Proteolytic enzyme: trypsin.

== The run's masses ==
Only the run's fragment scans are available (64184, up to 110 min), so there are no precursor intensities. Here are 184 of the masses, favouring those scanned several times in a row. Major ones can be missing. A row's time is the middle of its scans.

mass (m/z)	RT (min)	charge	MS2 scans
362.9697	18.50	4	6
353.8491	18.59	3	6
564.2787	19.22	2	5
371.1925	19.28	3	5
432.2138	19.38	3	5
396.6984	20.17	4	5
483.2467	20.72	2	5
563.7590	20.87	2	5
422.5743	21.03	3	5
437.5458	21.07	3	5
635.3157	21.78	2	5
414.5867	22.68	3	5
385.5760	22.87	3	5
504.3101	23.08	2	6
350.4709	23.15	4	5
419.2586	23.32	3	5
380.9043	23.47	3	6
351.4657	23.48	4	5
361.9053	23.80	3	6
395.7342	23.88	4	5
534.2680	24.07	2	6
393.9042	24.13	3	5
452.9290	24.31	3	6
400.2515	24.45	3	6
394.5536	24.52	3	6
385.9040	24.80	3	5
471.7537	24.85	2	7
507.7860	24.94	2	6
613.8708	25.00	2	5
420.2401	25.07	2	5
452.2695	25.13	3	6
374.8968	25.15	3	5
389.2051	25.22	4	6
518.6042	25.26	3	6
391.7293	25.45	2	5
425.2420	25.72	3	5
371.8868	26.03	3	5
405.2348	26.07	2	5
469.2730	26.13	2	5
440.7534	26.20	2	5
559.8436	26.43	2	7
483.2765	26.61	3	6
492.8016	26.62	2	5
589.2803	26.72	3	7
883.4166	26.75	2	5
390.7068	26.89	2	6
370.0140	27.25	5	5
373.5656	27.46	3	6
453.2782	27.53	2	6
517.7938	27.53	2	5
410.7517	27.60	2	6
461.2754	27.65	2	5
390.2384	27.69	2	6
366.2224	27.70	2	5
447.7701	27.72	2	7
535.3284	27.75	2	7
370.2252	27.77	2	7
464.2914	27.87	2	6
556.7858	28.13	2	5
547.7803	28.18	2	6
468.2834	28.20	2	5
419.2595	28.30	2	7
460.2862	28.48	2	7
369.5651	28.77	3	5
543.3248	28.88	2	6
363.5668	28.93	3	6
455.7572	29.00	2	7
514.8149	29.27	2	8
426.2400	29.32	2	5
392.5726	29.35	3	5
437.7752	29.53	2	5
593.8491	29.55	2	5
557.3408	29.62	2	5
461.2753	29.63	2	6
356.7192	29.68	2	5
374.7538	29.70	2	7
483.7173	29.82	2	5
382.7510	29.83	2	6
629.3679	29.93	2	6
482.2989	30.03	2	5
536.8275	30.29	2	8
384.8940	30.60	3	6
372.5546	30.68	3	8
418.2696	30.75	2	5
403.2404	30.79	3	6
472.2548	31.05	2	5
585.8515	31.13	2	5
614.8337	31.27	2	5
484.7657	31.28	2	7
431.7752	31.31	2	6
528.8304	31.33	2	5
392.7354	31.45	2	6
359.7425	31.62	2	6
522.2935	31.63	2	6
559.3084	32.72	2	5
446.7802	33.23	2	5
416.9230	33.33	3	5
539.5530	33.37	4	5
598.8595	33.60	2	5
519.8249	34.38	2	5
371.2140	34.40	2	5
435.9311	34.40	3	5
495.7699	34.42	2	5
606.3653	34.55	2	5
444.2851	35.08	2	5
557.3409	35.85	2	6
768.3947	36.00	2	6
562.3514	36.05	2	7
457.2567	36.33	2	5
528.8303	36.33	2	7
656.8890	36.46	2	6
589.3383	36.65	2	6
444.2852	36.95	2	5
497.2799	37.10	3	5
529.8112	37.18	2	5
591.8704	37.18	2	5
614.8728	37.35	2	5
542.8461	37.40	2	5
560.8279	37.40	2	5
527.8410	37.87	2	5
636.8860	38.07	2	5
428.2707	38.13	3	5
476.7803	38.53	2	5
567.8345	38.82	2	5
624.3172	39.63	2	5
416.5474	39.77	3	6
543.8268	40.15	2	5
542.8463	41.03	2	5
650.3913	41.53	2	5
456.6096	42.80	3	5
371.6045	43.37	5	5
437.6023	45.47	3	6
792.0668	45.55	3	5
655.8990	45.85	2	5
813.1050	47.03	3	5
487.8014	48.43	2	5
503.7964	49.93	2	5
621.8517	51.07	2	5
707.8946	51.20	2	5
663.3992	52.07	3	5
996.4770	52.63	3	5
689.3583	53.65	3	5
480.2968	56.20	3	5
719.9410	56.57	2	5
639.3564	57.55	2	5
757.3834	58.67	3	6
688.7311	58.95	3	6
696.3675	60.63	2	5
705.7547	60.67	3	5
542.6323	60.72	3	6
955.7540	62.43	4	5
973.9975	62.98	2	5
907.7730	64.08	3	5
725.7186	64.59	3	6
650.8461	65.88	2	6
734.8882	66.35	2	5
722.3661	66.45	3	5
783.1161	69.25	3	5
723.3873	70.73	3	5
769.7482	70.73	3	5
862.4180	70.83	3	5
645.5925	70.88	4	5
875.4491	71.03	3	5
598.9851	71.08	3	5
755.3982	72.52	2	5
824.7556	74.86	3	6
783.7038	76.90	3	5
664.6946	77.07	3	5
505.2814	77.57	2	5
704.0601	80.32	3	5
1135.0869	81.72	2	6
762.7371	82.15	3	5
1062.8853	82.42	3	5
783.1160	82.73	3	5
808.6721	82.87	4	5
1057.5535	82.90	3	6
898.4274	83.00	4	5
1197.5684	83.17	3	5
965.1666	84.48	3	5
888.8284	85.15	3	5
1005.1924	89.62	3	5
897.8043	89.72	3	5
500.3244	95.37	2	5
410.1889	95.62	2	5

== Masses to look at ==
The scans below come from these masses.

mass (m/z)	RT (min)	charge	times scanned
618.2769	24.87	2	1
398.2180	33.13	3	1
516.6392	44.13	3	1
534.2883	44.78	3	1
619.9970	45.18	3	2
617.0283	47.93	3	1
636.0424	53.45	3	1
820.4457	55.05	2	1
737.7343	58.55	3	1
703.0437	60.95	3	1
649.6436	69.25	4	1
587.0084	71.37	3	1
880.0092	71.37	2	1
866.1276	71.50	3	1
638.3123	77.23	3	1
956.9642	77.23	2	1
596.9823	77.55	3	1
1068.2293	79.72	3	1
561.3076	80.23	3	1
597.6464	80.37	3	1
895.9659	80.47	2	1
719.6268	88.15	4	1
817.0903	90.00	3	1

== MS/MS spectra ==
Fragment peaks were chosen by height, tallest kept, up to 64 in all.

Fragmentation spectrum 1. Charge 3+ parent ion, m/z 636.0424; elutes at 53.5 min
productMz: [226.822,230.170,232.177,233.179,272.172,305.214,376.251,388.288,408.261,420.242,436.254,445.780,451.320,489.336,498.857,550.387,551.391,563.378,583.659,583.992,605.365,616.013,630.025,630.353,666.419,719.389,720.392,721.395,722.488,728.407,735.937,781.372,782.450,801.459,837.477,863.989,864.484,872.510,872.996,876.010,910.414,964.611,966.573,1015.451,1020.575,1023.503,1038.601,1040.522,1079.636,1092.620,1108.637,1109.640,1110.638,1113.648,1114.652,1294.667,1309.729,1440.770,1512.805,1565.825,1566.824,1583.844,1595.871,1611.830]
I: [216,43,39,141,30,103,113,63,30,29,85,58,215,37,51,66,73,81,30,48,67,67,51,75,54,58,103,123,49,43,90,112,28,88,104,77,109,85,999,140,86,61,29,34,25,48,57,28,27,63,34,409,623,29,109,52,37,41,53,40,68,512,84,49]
Fragment annotation:
m/z 451.320: y1 +K(+304.21)
m/z 498.857: y3++ +LK(+304.21)
m/z 563.378: y4++ +E
m/z 735.937: y7++ +TQ(+0.98)D
m/z 436.254: b1 +(+304.21)-M
m/z 781.372: b4 +TQ(+0.98)D
m/z 910.414: b5 +E
m/z 1023.503: b6 +L
m/z 728.407: b7++ +K(+304.21)
m/z 408.261: a1
m/z 305.214: whole tag
Match: (+304.21)-MTQ(+0.98)DELK(+304.21)K(+304.21)
Assignment confidence: leaning

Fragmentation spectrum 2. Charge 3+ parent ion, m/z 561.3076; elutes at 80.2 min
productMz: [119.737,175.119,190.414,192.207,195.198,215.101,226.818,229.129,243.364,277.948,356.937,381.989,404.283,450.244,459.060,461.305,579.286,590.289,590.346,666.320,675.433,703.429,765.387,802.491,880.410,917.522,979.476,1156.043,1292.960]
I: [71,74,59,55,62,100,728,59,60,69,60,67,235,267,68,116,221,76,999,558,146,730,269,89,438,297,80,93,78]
Fragment annotation:
m/z 175.119: y1 +R
m/z 450.244: y4 +GFA
m/z 579.286: y5 +E
m/z 666.320: y6 +S
m/z 765.387: y7 +V
m/z 880.410: y8 +N(+0.98)
m/z 979.476: y9 +V
m/z 404.283: b1 +(+304.21)-V
m/z 461.305: b2 +G
m/z 590.346: b3 +E
m/z 703.429: b4 +L
m/z 802.491: b5 +V
m/z 917.522: b6 +N(+0.98)
m/z 229.129: y2-NH3
m/z 675.433: a4
m/z 215.101: internal-VN(+0.98)
Match: (+304.21)-VGELVN(+0.98)VSEGFAR
Assignment confidence: confident

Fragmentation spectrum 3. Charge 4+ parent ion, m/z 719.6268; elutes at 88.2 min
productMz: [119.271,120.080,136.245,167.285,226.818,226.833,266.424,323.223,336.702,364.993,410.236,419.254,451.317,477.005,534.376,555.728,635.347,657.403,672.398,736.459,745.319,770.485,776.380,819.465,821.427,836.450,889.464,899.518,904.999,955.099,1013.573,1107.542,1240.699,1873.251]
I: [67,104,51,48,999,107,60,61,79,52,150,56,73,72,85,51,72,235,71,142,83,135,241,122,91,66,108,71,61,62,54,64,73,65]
Fragment annotation:
m/z 657.403: y6
m/z 770.485: y7 +I
m/z 899.518: y8 +E
m/z 1013.573: y9 +N
m/z 1240.699: y12 +GGL
m/z 419.254: b1 +(+304.21)-N
m/z 776.380: b5
m/z 889.464: b6 +I
m/z 1107.542: b8 +SM
Match: (+304.21)-NANDGISMVQTAEGGLNEIGNIVVR
Assignment confidence: fairly confident

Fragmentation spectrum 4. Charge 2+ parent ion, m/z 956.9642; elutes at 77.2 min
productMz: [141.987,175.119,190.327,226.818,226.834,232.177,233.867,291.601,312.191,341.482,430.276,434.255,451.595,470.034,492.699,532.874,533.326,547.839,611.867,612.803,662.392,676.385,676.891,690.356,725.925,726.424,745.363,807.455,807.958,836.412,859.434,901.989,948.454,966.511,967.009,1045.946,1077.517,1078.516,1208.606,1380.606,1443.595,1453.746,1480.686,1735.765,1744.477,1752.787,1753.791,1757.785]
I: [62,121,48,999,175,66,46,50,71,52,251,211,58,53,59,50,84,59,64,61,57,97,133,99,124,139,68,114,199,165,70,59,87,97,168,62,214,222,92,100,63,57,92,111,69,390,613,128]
Fragment annotation:
m/z 175.119: y1 +R
m/z 430.276: y4 +LAA
m/z 1077.517: y9
m/z 1380.606: y12 +GMD
m/z 434.255: b1 +(+304.21)-E
m/z 533.326: b2 +V
m/z 836.412: b5 +GMD
m/z 948.454: prec-NH3++
m/z 1078.516: y9 13C
Match: (+304.21)-EVGMDWMSQDLAAR
Assignment confidence: fairly confident

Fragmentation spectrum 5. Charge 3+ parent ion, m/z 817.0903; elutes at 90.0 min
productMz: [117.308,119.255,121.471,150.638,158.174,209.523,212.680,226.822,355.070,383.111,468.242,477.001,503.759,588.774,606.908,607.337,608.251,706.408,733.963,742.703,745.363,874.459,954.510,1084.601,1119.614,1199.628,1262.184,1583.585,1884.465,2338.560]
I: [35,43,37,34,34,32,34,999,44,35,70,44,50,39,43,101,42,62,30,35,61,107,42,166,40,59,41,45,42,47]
Fragment annotation:
m/z 874.459: y8
m/z 1084.601: y10 +PL
m/z 1199.628: y11 +D
m/z 607.337: b3 +(+304.21)-SSQ
m/z 706.408: b4 +V
Match: (+304.21)-SSQVNDALMDPLSEVVDAVR
Assignment confidence: fairly confident

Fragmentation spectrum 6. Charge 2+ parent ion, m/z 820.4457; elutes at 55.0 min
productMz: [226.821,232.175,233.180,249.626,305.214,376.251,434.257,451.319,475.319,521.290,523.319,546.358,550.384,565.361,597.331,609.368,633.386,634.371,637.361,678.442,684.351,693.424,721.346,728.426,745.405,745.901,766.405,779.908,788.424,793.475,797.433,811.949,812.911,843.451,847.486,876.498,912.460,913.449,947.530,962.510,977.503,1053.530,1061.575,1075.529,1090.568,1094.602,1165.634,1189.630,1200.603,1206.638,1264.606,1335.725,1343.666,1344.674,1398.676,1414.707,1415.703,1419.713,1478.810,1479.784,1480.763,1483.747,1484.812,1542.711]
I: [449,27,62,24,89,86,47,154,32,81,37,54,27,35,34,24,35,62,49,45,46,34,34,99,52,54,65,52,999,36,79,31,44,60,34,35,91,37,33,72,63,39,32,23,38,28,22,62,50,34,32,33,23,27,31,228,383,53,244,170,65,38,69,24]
Fragment annotation:
m/z 451.319: y1 +K(+304.21)
m/z 565.361: y2 +N
m/z 728.426: y3 +Y
m/z 843.451: y4 +N(+0.98)
m/z 1206.638: y7 +SYL
m/z 434.257: b1 +(+304.21)-E
m/z 521.290: b2 +S
m/z 684.351: b3 +Y
m/z 797.433: b4 +L
m/z 912.460: b5 +N(+0.98)
m/z 1075.529: b6 +Y
m/z 305.214: whole tag
Match: (+304.21)-ESYLN(+0.98)YNK(+304.21)
Assignment confidence: confident

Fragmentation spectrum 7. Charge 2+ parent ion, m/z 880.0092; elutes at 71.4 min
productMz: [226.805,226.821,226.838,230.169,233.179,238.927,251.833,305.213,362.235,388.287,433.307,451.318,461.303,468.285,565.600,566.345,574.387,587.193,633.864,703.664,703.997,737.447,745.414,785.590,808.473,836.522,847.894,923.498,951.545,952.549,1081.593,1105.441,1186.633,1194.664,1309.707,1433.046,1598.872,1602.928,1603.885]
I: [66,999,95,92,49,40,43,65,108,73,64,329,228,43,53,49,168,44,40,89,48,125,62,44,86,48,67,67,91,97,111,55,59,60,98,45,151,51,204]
Fragment annotation:
m/z 451.318: y1 +K(+304.21)
m/z 566.345: y2 +D
m/z 808.473: y4 +EI
m/z 923.498: y5 +D
m/z 362.235: b1 +(+304.21)-G
m/z 461.303: b2 +V
m/z 574.387: b3 +I
m/z 737.447: b4 +Y
m/z 836.522: b5 +V
m/z 951.545: b6 +D
m/z 433.307: a2
m/z 305.213: whole tag
m/z 952.549: b6 13C
Match: (+304.21)-GVIYVDEIDK(+304.21)
Assignment confidence: confident

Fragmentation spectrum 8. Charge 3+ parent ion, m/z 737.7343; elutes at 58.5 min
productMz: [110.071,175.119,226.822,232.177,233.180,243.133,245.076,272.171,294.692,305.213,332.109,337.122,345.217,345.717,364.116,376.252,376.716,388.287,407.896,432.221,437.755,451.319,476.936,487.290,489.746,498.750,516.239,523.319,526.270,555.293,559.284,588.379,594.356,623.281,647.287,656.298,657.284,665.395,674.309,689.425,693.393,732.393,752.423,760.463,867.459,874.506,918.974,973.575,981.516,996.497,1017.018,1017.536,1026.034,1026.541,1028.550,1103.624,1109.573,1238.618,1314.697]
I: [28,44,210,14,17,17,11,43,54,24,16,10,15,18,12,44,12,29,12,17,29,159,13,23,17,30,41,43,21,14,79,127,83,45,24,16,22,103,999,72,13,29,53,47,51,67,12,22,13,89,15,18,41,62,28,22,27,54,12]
Fragment annotation:
m/z 451.319: y1 +K(+304.21)
m/z 588.379: y2 +H
m/z 294.692: y2++
m/z 689.425: y3 +T
m/z 345.217: y3++
m/z 760.463: y4 +A
m/z 874.506: y5 +N
m/z 437.755: y5++
m/z 973.575: y6 +V
m/z 487.290: y6++
m/z 376.252: b1 +(+304.21)-A
m/z 523.319: b2 +F
m/z 594.356: b3 +A
m/z 665.395: b4 +A
m/z 752.423: b5 +S
m/z 867.459: b6 +N(+0.98)
m/z 996.497: b7 +E
m/z 1109.573: b8 +L
m/z 1238.618: b9 +E
m/z 332.109: internal-SN(+0.98)E
m/z 110.071: imm. H
m/z 305.213: whole tag
Match: (+304.21)-AFAASN(+0.98)ELEVNATHK(+304.21)
Assignment confidence: confident

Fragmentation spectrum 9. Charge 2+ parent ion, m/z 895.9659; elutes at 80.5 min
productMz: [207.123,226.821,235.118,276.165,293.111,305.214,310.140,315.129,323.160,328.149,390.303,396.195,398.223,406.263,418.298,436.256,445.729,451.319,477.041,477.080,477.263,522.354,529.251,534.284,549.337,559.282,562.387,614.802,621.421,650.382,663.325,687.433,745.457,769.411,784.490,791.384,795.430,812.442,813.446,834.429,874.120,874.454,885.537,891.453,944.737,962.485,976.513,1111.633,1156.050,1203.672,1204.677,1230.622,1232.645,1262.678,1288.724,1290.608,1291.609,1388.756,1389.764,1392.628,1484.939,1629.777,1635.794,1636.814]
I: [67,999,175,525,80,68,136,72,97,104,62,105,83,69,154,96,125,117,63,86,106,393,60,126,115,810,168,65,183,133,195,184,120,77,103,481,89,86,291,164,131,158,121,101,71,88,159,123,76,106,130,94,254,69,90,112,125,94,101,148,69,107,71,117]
Fragment annotation:
m/z 276.165: y2 +TR
m/z 559.282: y5 +PAD
m/z 418.298: b1 +(+304.21)-L
m/z 834.429: b4 +WDD
m/z 891.453: b5 +G
m/z 1232.645: b8 +IID
m/z 390.303: a1
m/z 305.214: whole tag
Match: (+304.21)-LWDDGIIDPADTR
Assignment confidence: tentative
Alternative assignments: (+304.21)-IWDDGIIDPADTR [doubtful]
Likely interfering peptide: (+304.21)-GDGEQVAGGETVANWDPHTM(+15.99)PVITEVSGFVR, 4+, precursor 894.69. Ions: b2 477.263, b3 534.284, b4 663.325, b5 791.384, y11 1203.672

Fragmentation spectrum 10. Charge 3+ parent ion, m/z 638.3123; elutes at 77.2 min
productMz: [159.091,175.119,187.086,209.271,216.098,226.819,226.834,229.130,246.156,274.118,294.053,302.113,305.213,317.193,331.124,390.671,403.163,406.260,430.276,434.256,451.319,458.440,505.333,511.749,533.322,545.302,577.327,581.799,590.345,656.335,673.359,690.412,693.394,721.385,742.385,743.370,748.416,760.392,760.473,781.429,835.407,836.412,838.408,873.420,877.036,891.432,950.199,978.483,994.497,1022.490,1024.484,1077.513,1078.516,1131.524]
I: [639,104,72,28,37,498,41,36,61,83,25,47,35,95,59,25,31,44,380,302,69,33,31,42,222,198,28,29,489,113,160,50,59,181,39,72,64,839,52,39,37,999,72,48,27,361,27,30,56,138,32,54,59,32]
Same neutral mass as scan 4, in a different charge state and at about the same time. Recurring here: scan 4's b1, b2, b5, y1, y4 and y9.
Fragment annotation:
m/z 175.119: y1 +R
m/z 246.156: y2 +A
m/z 317.193: y3 +A
m/z 430.276: y4 +L
m/z 545.302: y5 +D
m/z 673.359: y6 +Q
m/z 760.392: y7 +S
m/z 891.432: y8 +M
m/z 1077.513: y9 +W
m/z 434.256: b1 +(+304.21)-E
m/z 533.322: b2 +V
m/z 590.345: b3 +G
m/z 721.385: b4 +M
m/z 836.412: b5 +D
m/z 1022.490: b6 +W
m/z 229.130: y2-NH3
m/z 656.335: y6-NH3
m/z 742.385: y7-H2O
m/z 743.370: y7-NH3
m/z 873.420: y8-H2O
m/z 406.260: a1
m/z 505.333: a2
m/z 693.394: a4
m/z 994.497: a6
m/z 216.098: internal-SQ
m/z 274.118: internal-DW-CO
m/z 302.113: internal-DW
m/z 331.124: internal-SQD
m/z 403.163: internal-VGMD
m/z 159.091: imm. W
m/z 305.213: whole tag
m/z 1078.516: y9 13C
Match: (+304.21)-EVGMDWMSQDLAAR
Assignment confidence: confident

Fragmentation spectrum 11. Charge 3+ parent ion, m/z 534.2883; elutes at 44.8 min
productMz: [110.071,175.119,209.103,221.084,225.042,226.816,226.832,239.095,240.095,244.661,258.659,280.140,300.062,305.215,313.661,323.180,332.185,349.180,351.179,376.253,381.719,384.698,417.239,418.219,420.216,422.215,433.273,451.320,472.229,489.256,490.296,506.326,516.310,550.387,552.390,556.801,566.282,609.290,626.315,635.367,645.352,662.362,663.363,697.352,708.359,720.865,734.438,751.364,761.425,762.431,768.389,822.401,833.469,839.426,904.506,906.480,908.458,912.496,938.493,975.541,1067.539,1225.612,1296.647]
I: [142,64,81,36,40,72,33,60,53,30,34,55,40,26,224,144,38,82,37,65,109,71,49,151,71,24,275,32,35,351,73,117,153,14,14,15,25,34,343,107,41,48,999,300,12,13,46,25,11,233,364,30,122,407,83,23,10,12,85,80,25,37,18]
Fragment annotation:
m/z 175.119: y1 +R
m/z 418.219: y3 +GW
m/z 489.256: y4 +A
m/z 626.315: y5 +H
m/z 313.661: y5++
m/z 697.352: y6 +A
m/z 349.180: y6++
m/z 768.389: y7 +A
m/z 384.698: y7++
m/z 839.426: y8 +A
m/z 420.216: y8++
m/z 938.493: y9 +V
m/z 1067.539: y10 +E
m/z 1225.612: y12 +GT
m/z 376.253: b1 +(+304.21)-A
m/z 433.273: b2 +G
m/z 663.363: b4 +TE
m/z 762.431: b5 +V
m/z 833.469: b6 +A
m/z 904.506: b7 +A
m/z 975.541: b8 +A
m/z 556.801: b9++ +H
m/z 472.229: y4-NH3
m/z 609.290: y5-NH3
m/z 751.364: y7-NH3
m/z 822.401: y8-NH3
m/z 516.310: b3-H2O
m/z 645.352: b4-H2O
m/z 506.326: a3
m/z 635.367: a4
m/z 734.438: a5
m/z 209.103: internal-AH
m/z 280.140: internal-AAH
m/z 351.179: internal-AAAH
m/z 110.071: imm. H
m/z 305.215: whole tag
Match: (+304.21)-AGTEVAAAHAGWR
Assignment confidence: confident

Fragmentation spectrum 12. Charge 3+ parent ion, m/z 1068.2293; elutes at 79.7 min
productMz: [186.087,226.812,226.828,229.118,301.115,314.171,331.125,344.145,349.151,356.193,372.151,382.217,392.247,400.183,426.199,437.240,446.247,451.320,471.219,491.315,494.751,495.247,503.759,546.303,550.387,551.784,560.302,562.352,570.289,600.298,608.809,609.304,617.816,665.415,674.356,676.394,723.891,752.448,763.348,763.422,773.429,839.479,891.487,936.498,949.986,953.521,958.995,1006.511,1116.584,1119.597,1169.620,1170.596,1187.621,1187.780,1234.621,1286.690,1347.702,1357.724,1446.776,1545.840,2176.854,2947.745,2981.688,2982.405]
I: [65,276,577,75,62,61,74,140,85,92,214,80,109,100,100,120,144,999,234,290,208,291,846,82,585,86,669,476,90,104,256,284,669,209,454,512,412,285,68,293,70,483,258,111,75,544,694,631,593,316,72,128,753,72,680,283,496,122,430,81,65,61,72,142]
Fragment annotation:
m/z 451.320: y1 +K(+304.21)
m/z 550.387: y2 +V
m/z 665.415: y3 +D
m/z 752.448: y4 +S
m/z 839.479: y5 +S
m/z 953.521: y6 +N
m/z 1116.584: y7 +Y
m/z 1187.621: y8 +A
m/z 1286.690: y9 +V
m/z 1357.724: y10 +A
m/z 392.247: b1 +(+304.21)-S
m/z 491.315: b2 +V
m/z 562.352: b3 +A
m/z 676.394: b4 +N
m/z 763.422: b5 +S
m/z 891.487: b6 +Q
m/z 1006.511: b7 +D
m/z 1119.597: b8 +I
m/z 1234.621: b9 +D
m/z 1347.702: b10 +L
m/z 1446.776: b11 +V
m/z 1545.840: b12 +V
m/z 936.498: y6-NH3
m/z 1169.620: y8-H2O
m/z 1170.596: y8-NH3
m/z 186.087: internal-AN
m/z 229.118: internal-DI
m/z 301.115: internal-DAN
m/z 314.171: internal-VVD
m/z 331.125: internal-SQD
m/z 344.145: internal-DID
m/z 349.151: internal-AYN
m/z 356.193: internal-ANAV
m/z 372.151: internal-DANA
m/z 400.183: internal-VDAN
Match: (+304.21)-SVANSQDIDLVVDANAVAYNSSDVK(+304.21)
Assignment confidence: confident

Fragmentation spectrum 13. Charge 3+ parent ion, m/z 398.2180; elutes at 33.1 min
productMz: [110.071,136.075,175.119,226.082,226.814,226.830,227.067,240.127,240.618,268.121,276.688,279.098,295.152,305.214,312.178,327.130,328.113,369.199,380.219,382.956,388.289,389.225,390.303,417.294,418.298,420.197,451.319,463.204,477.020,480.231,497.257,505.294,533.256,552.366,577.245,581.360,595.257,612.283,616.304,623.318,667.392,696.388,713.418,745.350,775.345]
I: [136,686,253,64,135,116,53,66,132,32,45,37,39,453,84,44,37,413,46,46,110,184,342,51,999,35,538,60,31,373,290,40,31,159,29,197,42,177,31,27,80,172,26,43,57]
Fragment annotation:
m/z 175.119: y1 +R
m/z 312.178: y2 +H
m/z 369.199: y3 +G
m/z 497.257: y4 +Q
m/z 612.283: y5 +D
m/z 775.345: y6 +Y
m/z 418.298: b1 +(+304.21)-L
m/z 581.360: b2 +Y
m/z 696.388: b3 +D
m/z 295.152: y2-NH3
m/z 480.231: y4-NH3
m/z 240.618: y4-NH3++
m/z 595.257: y5-NH3
m/z 390.303: a1
m/z 279.098: internal-YD
m/z 110.071: imm. H
m/z 136.075: imm. Y
m/z 305.214: whole tag
Match: (+304.21)-LYDQGHR
Assignment confidence: confident

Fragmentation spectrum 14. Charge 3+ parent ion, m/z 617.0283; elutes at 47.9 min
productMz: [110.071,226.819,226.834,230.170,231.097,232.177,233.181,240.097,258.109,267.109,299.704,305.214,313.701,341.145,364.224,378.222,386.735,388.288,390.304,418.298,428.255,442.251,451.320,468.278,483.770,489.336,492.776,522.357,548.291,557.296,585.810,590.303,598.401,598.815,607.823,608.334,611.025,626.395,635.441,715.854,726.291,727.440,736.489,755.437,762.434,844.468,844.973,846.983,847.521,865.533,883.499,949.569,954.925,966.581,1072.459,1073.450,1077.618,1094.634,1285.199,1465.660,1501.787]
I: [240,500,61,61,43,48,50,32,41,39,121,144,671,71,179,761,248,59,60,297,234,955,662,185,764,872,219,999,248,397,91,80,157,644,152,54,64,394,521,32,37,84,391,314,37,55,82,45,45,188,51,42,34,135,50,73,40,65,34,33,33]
Fragment annotation:
m/z 451.320: y1 +K(+304.21)
m/z 522.357: y2 +A
m/z 635.441: y3 +L
m/z 736.489: y4 +T
m/z 865.533: y5 +E
m/z 966.581: y6 +T
m/z 1094.634: y7 +Q
m/z 418.298: b1 +(+304.21)-L
m/z 489.336: b2 +A
m/z 626.395: b3 +H
m/z 313.701: b3++
m/z 755.437: b4 +E
m/z 378.222: b4++
m/z 883.499: b5 +Q
m/z 442.251: b5++
m/z 492.776: b6++ +T
m/z 557.296: b7++ +E
m/z 607.823: b8++ +T
m/z 847.521: y5-H2O
m/z 1077.618: y7-NH3
m/z 483.770: b6-H2O++
m/z 548.291: b7-H2O++
m/z 598.815: b8-H2O++
m/z 390.304: a1
m/z 598.401: a3
m/z 727.440: a4
m/z 611.025: prec-H2O+++
m/z 231.097: internal-TE
m/z 240.097: internal-EQ-H2O
m/z 258.109: internal-EQ
m/z 267.109: internal-HE
m/z 110.071: imm. H
m/z 305.214: whole tag
Match: (+304.21)-LAHEQTETLAK(+304.21)
Assignment confidence: confident

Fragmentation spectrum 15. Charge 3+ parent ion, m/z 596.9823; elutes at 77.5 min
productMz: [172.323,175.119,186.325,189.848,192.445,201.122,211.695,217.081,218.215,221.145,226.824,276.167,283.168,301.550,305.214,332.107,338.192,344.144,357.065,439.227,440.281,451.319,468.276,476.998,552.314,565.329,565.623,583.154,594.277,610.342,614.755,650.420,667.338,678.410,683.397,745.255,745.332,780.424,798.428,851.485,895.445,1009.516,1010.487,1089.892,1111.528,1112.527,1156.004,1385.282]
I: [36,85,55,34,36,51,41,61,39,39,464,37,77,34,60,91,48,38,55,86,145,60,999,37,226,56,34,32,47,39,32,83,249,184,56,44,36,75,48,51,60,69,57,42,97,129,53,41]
Fragment annotation:
m/z 175.119: y1 +R
m/z 276.167: y2 +T
m/z 439.227: y3 +Y
m/z 552.314: y4 +I
m/z 667.338: y5 +D
m/z 780.424: y6 +L
m/z 895.445: y7 +D
m/z 1010.487: y8 +D
m/z 1111.528: y9 +T
m/z 468.276: b1 +(+304.21)-Y
m/z 565.329: b2 +P
m/z 678.410: b3 +I
m/z 1009.516: b6 +TDD
m/z 440.281: a1
m/z 650.420: a3
m/z 217.081: internal-TD
m/z 332.107: internal-TDD
m/z 344.144: internal-DDL
m/z 305.214: whole tag
m/z 1112.527: y9 13C
Match: (+304.21)-YPITDDLDIYTR
Assignment confidence: confident

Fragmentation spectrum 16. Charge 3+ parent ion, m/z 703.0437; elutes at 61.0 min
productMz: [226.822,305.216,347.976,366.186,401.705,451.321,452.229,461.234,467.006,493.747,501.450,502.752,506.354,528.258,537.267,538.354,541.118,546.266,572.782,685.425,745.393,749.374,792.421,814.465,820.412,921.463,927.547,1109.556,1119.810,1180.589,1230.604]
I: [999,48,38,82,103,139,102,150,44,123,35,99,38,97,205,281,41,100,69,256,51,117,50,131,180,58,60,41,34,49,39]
Fragment annotation:
m/z 451.321: y1 +K(+304.21)
m/z 538.354: y2 +S
m/z 685.425: y3 +F
m/z 814.465: y4 +E
m/z 927.547: y5 +L
m/z 749.374: b4
m/z 820.412: b5 +A
m/z 921.463: b6 +T
m/z 1109.556: b8 +TS
m/z 1180.589: b9 +A
m/z 792.421: a5
m/z 305.216: whole tag
Match: (+304.21)-NQDSATTSALEFSK(+304.21)
Assignment confidence: confident

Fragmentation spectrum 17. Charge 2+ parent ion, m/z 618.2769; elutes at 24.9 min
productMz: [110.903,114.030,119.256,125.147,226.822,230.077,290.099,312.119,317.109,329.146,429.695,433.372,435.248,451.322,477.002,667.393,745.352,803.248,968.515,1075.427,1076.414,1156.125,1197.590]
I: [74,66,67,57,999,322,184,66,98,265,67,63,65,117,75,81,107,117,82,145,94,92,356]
Fragment annotation: no ion series assigned
Match: unidentified

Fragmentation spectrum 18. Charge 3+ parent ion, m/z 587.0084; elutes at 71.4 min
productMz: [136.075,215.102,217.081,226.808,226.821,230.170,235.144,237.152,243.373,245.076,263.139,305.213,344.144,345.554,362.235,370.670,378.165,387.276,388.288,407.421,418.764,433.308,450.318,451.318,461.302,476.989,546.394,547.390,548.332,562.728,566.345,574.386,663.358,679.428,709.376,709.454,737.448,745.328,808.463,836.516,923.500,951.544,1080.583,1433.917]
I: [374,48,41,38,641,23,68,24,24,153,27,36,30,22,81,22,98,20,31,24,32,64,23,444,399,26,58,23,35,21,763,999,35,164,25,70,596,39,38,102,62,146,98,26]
The same neutral mass as scan 7, at another charge and at about the same time. Shared peaks include scan 7's b3, b4, b5, b6, y1, y2, y4 and y5.
Fragment annotation:
m/z 451.318: y1 +K(+304.21)
m/z 566.345: y2 +D
m/z 679.428: y3 +I
m/z 808.463: y4 +E
m/z 923.500: y5 +D
m/z 362.235: b1 +(+304.21)-G
m/z 461.302: b2 +V
m/z 574.386: b3 +I
m/z 737.448: b4 +Y
m/z 836.516: b5 +V
m/z 951.544: b6 +D
m/z 1080.583: b7 +E
m/z 548.332: y2-H2O
m/z 433.308: a2
m/z 546.394: a3
m/z 709.454: a4
m/z 215.102: internal-VD
m/z 217.081: internal-DE-CO
m/z 235.144: internal-YV-CO
m/z 245.076: internal-DE
m/z 263.139: internal-YV
m/z 344.144: internal-VDE
m/z 378.165: internal-YVD
m/z 136.075: imm. Y
m/z 305.213: whole tag
Match: (+304.21)-GVIYVDEIDK(+304.21)
Assignment confidence: confident

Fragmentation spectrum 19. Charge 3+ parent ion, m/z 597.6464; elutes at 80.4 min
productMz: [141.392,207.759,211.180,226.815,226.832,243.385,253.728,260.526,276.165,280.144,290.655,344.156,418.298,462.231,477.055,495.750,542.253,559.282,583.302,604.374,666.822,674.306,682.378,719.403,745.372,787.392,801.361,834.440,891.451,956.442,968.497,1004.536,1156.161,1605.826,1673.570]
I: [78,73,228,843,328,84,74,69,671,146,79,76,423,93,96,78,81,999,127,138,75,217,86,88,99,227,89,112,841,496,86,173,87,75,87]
Fragment annotation:
m/z 276.165: y2 +TR
m/z 462.231: y4 +AD
m/z 559.282: y5 +P
m/z 280.144: y5++
m/z 674.306: y6 +D
m/z 787.392: y7 +I
m/z 418.298: b1 +(+304.21)-L
m/z 604.374: b2 +W
m/z 719.403: b3 +D
m/z 834.440: b4 +D
m/z 891.451: b5 +G
m/z 1004.536: b6 +I
m/z 542.253: y5-NH3
Match: (+304.21)-LWDDGIIDPADTR
Assignment confidence: leaning
Alternative assignments: (+304.21)-IWDDGIIDPADTR [doubtful]

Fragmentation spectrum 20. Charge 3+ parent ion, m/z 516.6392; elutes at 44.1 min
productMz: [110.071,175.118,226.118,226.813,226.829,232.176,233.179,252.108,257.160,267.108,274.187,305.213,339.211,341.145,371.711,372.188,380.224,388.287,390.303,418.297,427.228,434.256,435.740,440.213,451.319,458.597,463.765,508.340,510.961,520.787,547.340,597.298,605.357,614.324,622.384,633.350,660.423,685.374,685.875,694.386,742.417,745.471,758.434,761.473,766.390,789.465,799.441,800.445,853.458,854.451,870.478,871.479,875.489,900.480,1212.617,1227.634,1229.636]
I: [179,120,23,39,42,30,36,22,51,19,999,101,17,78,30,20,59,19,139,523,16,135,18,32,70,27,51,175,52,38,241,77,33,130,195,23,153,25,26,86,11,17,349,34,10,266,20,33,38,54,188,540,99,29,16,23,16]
Fragment annotation:
m/z 451.319: y1 +K(+304.21)
m/z 508.340: y2 +G
m/z 622.384: y3 +N
m/z 380.224: y4++ +H
m/z 434.256: b1 +(+304.21)-E
m/z 547.340: b2 +L
m/z 660.423: b3 +I
m/z 789.465: b4 +E
m/z 463.765: b5++ +H
m/z 520.787: b6++ +N
m/z 605.357: y3-NH3
m/z 742.417: y4-NH3
m/z 371.711: y4-NH3++
m/z 870.478: y5-H2O
m/z 435.740: y5-H2O++
m/z 761.473: a4
m/z 510.961: prec-NH3+++
m/z 110.071: imm. H
m/z 305.213: whole tag
Match: (+304.21)-ELIEHNGK(+304.21)
Assignment confidence: confident

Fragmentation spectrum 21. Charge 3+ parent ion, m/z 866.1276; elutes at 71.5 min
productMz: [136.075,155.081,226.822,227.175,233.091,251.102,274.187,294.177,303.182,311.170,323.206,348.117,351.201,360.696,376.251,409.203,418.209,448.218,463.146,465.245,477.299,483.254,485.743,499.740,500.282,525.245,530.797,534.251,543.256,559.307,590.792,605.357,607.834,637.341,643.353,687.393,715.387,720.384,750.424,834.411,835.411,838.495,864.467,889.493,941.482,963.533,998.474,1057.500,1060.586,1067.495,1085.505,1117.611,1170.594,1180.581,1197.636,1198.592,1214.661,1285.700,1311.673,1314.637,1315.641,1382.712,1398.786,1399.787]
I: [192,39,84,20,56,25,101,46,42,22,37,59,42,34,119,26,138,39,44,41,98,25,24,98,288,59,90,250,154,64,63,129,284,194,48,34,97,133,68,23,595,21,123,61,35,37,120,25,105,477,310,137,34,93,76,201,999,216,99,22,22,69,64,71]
Fragment annotation:
m/z 274.187: y2 +VR
m/z 500.282: y4 +PE
m/z 637.341: y5 +H
m/z 750.424: y6 +I
m/z 864.467: y7 +N
m/z 963.533: y8 +V
m/z 1060.586: y9 +P
m/z 530.797: y9++
m/z 1117.611: y10 +G
m/z 559.307: y10++
m/z 1214.661: y11 +P
m/z 607.834: y11++
m/z 1285.700: y12 +A
m/z 643.353: y12++
m/z 1398.786: y13 +L
m/z 376.251: b1 +(+304.21)-A
m/z 477.299: b2 +T
m/z 605.357: b3 +Q
m/z 720.384: b4 +D
m/z 835.411: b5 +D
m/z 998.474: b6 +Y
m/z 1085.505: b7 +S
m/z 1198.592: b8 +L
m/z 1311.673: b9 +L
m/z 1382.712: b10 +A
m/z 483.254: y4-NH3
m/z 1197.636: y11-NH3
m/z 1067.495: b7-H2O
m/z 1180.581: b8-H2O
m/z 1170.594: a8
m/z 155.081: internal-PG
m/z 227.175: internal-LL
m/z 233.091: internal-YS-H2O
m/z 251.102: internal-YS
m/z 311.170: internal-PVN
m/z 351.201: internal-PGPV
m/z 465.245: internal-PGPVN
m/z 136.075: imm. Y
m/z 1399.787: y13 13C
Match: (+304.21)-ATQDDYSLLAPGPVNIHPEVR
Assignment confidence: confident

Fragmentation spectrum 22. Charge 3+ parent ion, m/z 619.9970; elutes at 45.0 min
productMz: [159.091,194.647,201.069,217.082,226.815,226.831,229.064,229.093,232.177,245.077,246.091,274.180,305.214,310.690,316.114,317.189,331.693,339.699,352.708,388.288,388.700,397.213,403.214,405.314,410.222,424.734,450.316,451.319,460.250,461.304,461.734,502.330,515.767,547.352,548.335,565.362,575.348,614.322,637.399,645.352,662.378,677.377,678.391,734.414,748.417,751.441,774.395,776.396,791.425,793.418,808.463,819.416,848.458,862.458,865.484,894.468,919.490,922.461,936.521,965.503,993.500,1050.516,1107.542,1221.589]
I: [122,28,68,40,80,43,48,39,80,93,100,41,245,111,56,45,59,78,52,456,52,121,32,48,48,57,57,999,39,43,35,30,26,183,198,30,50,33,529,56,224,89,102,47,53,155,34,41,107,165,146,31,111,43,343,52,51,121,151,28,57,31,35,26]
Fragment annotation:
m/z 451.319: y1 +K(+304.21)
m/z 637.399: y2 +W
m/z 751.441: y3 +N
m/z 808.463: y4 +G
m/z 865.484: y5 +G
m/z 936.521: y6 +A
m/z 246.091: b2 +MN
m/z 678.391: b3 +K(+304.21)
m/z 339.699: b3++
m/z 793.418: b4 +D
m/z 397.213: b4++
m/z 922.461: b5 +E
m/z 461.734: b5++
m/z 993.500: b6 +A
m/z 1050.516: b7 +G
m/z 1107.542: b8 +G
m/z 1221.589: b9 +N
m/z 310.690: y2-NH3++
m/z 734.414: y3-NH3
m/z 848.458: y5-NH3
m/z 424.734: y5-NH3++
m/z 919.490: y6-NH3
m/z 460.250: y6-NH3++
m/z 229.064: b2-NH3
m/z 776.396: b4-NH3
m/z 388.700: b4-NH3++
m/z 894.468: a5
m/z 965.503: a6
m/z 614.322: prec-NH3+++
m/z 217.082: internal-DE-CO
m/z 229.093: internal-GGN
m/z 245.077: internal-DE
m/z 316.114: internal-DEA
m/z 547.352: internal-NK(+304.21)
m/z 548.335: internal-K(+304.21)D
m/z 662.378: internal-NK(+304.21)D
m/z 677.377: internal-K(+304.21)DE
m/z 748.417: internal-K(+304.21)DEA
m/z 791.425: internal-NK(+304.21)DE
m/z 159.091: imm. W
m/z 305.214: whole tag
Match: MNK(+304.21)DEAGGNWK(+304.21)
Assignment confidence: confident

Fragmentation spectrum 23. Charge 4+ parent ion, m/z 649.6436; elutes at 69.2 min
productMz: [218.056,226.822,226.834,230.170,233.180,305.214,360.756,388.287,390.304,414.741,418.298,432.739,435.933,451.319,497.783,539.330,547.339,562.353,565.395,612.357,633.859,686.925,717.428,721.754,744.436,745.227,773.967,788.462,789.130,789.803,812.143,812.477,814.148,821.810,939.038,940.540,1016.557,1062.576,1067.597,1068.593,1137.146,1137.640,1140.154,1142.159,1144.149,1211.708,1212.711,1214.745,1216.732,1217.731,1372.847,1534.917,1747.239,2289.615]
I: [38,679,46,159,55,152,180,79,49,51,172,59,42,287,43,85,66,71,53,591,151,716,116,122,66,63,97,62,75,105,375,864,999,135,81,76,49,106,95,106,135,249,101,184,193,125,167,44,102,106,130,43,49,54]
Fragment annotation:
m/z 451.319: y1 +K(+304.21)
m/z 360.756: y3++ +IR
m/z 1372.847: y9
m/z 686.925: y9++
m/z 744.436: y10++ +D
m/z 418.298: b1 +(+304.21)-L
m/z 547.339: b2 +E
m/z 612.357: b5++ +EK(+304.21)D
m/z 717.428: b7++ +PL
m/z 773.967: b8++ +L
m/z 390.304: a1
m/z 305.214: whole tag
Match: (+304.21)-LEEK(+304.21)DPLLAEEIRK(+304.21)
Assignment confidence: confident

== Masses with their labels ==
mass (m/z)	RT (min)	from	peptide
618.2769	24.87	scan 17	unlabelled
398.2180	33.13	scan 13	(+304.21)-LYDQGHR
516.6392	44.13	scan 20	(+304.21)-ELIEHNGK(+304.21)
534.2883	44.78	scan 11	(+304.21)-AGTEVAAAHAGWR
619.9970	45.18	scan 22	MNK(+304.21)DEAGGNWK(+304.21)
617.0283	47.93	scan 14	(+304.21)-LAHEQTETLAK(+304.21)
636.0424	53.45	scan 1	(+304.21)-MTQ(+0.98)DELK(+304.21)K(+304.21) (uncertain)
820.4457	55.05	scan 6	(+304.21)-ESYLN(+0.98)YNK(+304.21)
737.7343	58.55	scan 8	(+304.21)-AFAASN(+0.98)ELEVNATHK(+304.21)
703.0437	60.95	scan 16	(+304.21)-NQDSATTSALEFSK(+304.21)
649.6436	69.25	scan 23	(+304.21)-LEEK(+304.21)DPLLAEEIRK(+304.21)
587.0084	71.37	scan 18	(+304.21)-GVIYVDEIDK(+304.21)
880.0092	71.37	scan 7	(+304.21)-GVIYVDEIDK(+304.21)
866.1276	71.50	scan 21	(+304.21)-ATQDDYSLLAPGPVNIHPEVR
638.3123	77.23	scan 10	(+304.21)-EVGMDWMSQDLAAR
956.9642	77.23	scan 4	(+304.21)-EVGMDWMSQDLAAR
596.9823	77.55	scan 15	(+304.21)-YPITDDLDIYTR
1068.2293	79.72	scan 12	(+304.21)-SVANSQDIDLVVDANAVAYNSSDVK(+304.21)
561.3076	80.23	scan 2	(+304.21)-VGELVN(+0.98)VSEGFAR
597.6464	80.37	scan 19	(+304.21)-LWDDGIIDPADTR (I or L uncertain)
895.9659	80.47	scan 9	(+304.21)-LWDDGIIDPADTR (I or L uncertain)
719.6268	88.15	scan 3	(+304.21)-NANDGISMVQTAEGGLNEIGNIVVR
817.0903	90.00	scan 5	(+304.21)-SSQVNDALMDPLSEVVDAVR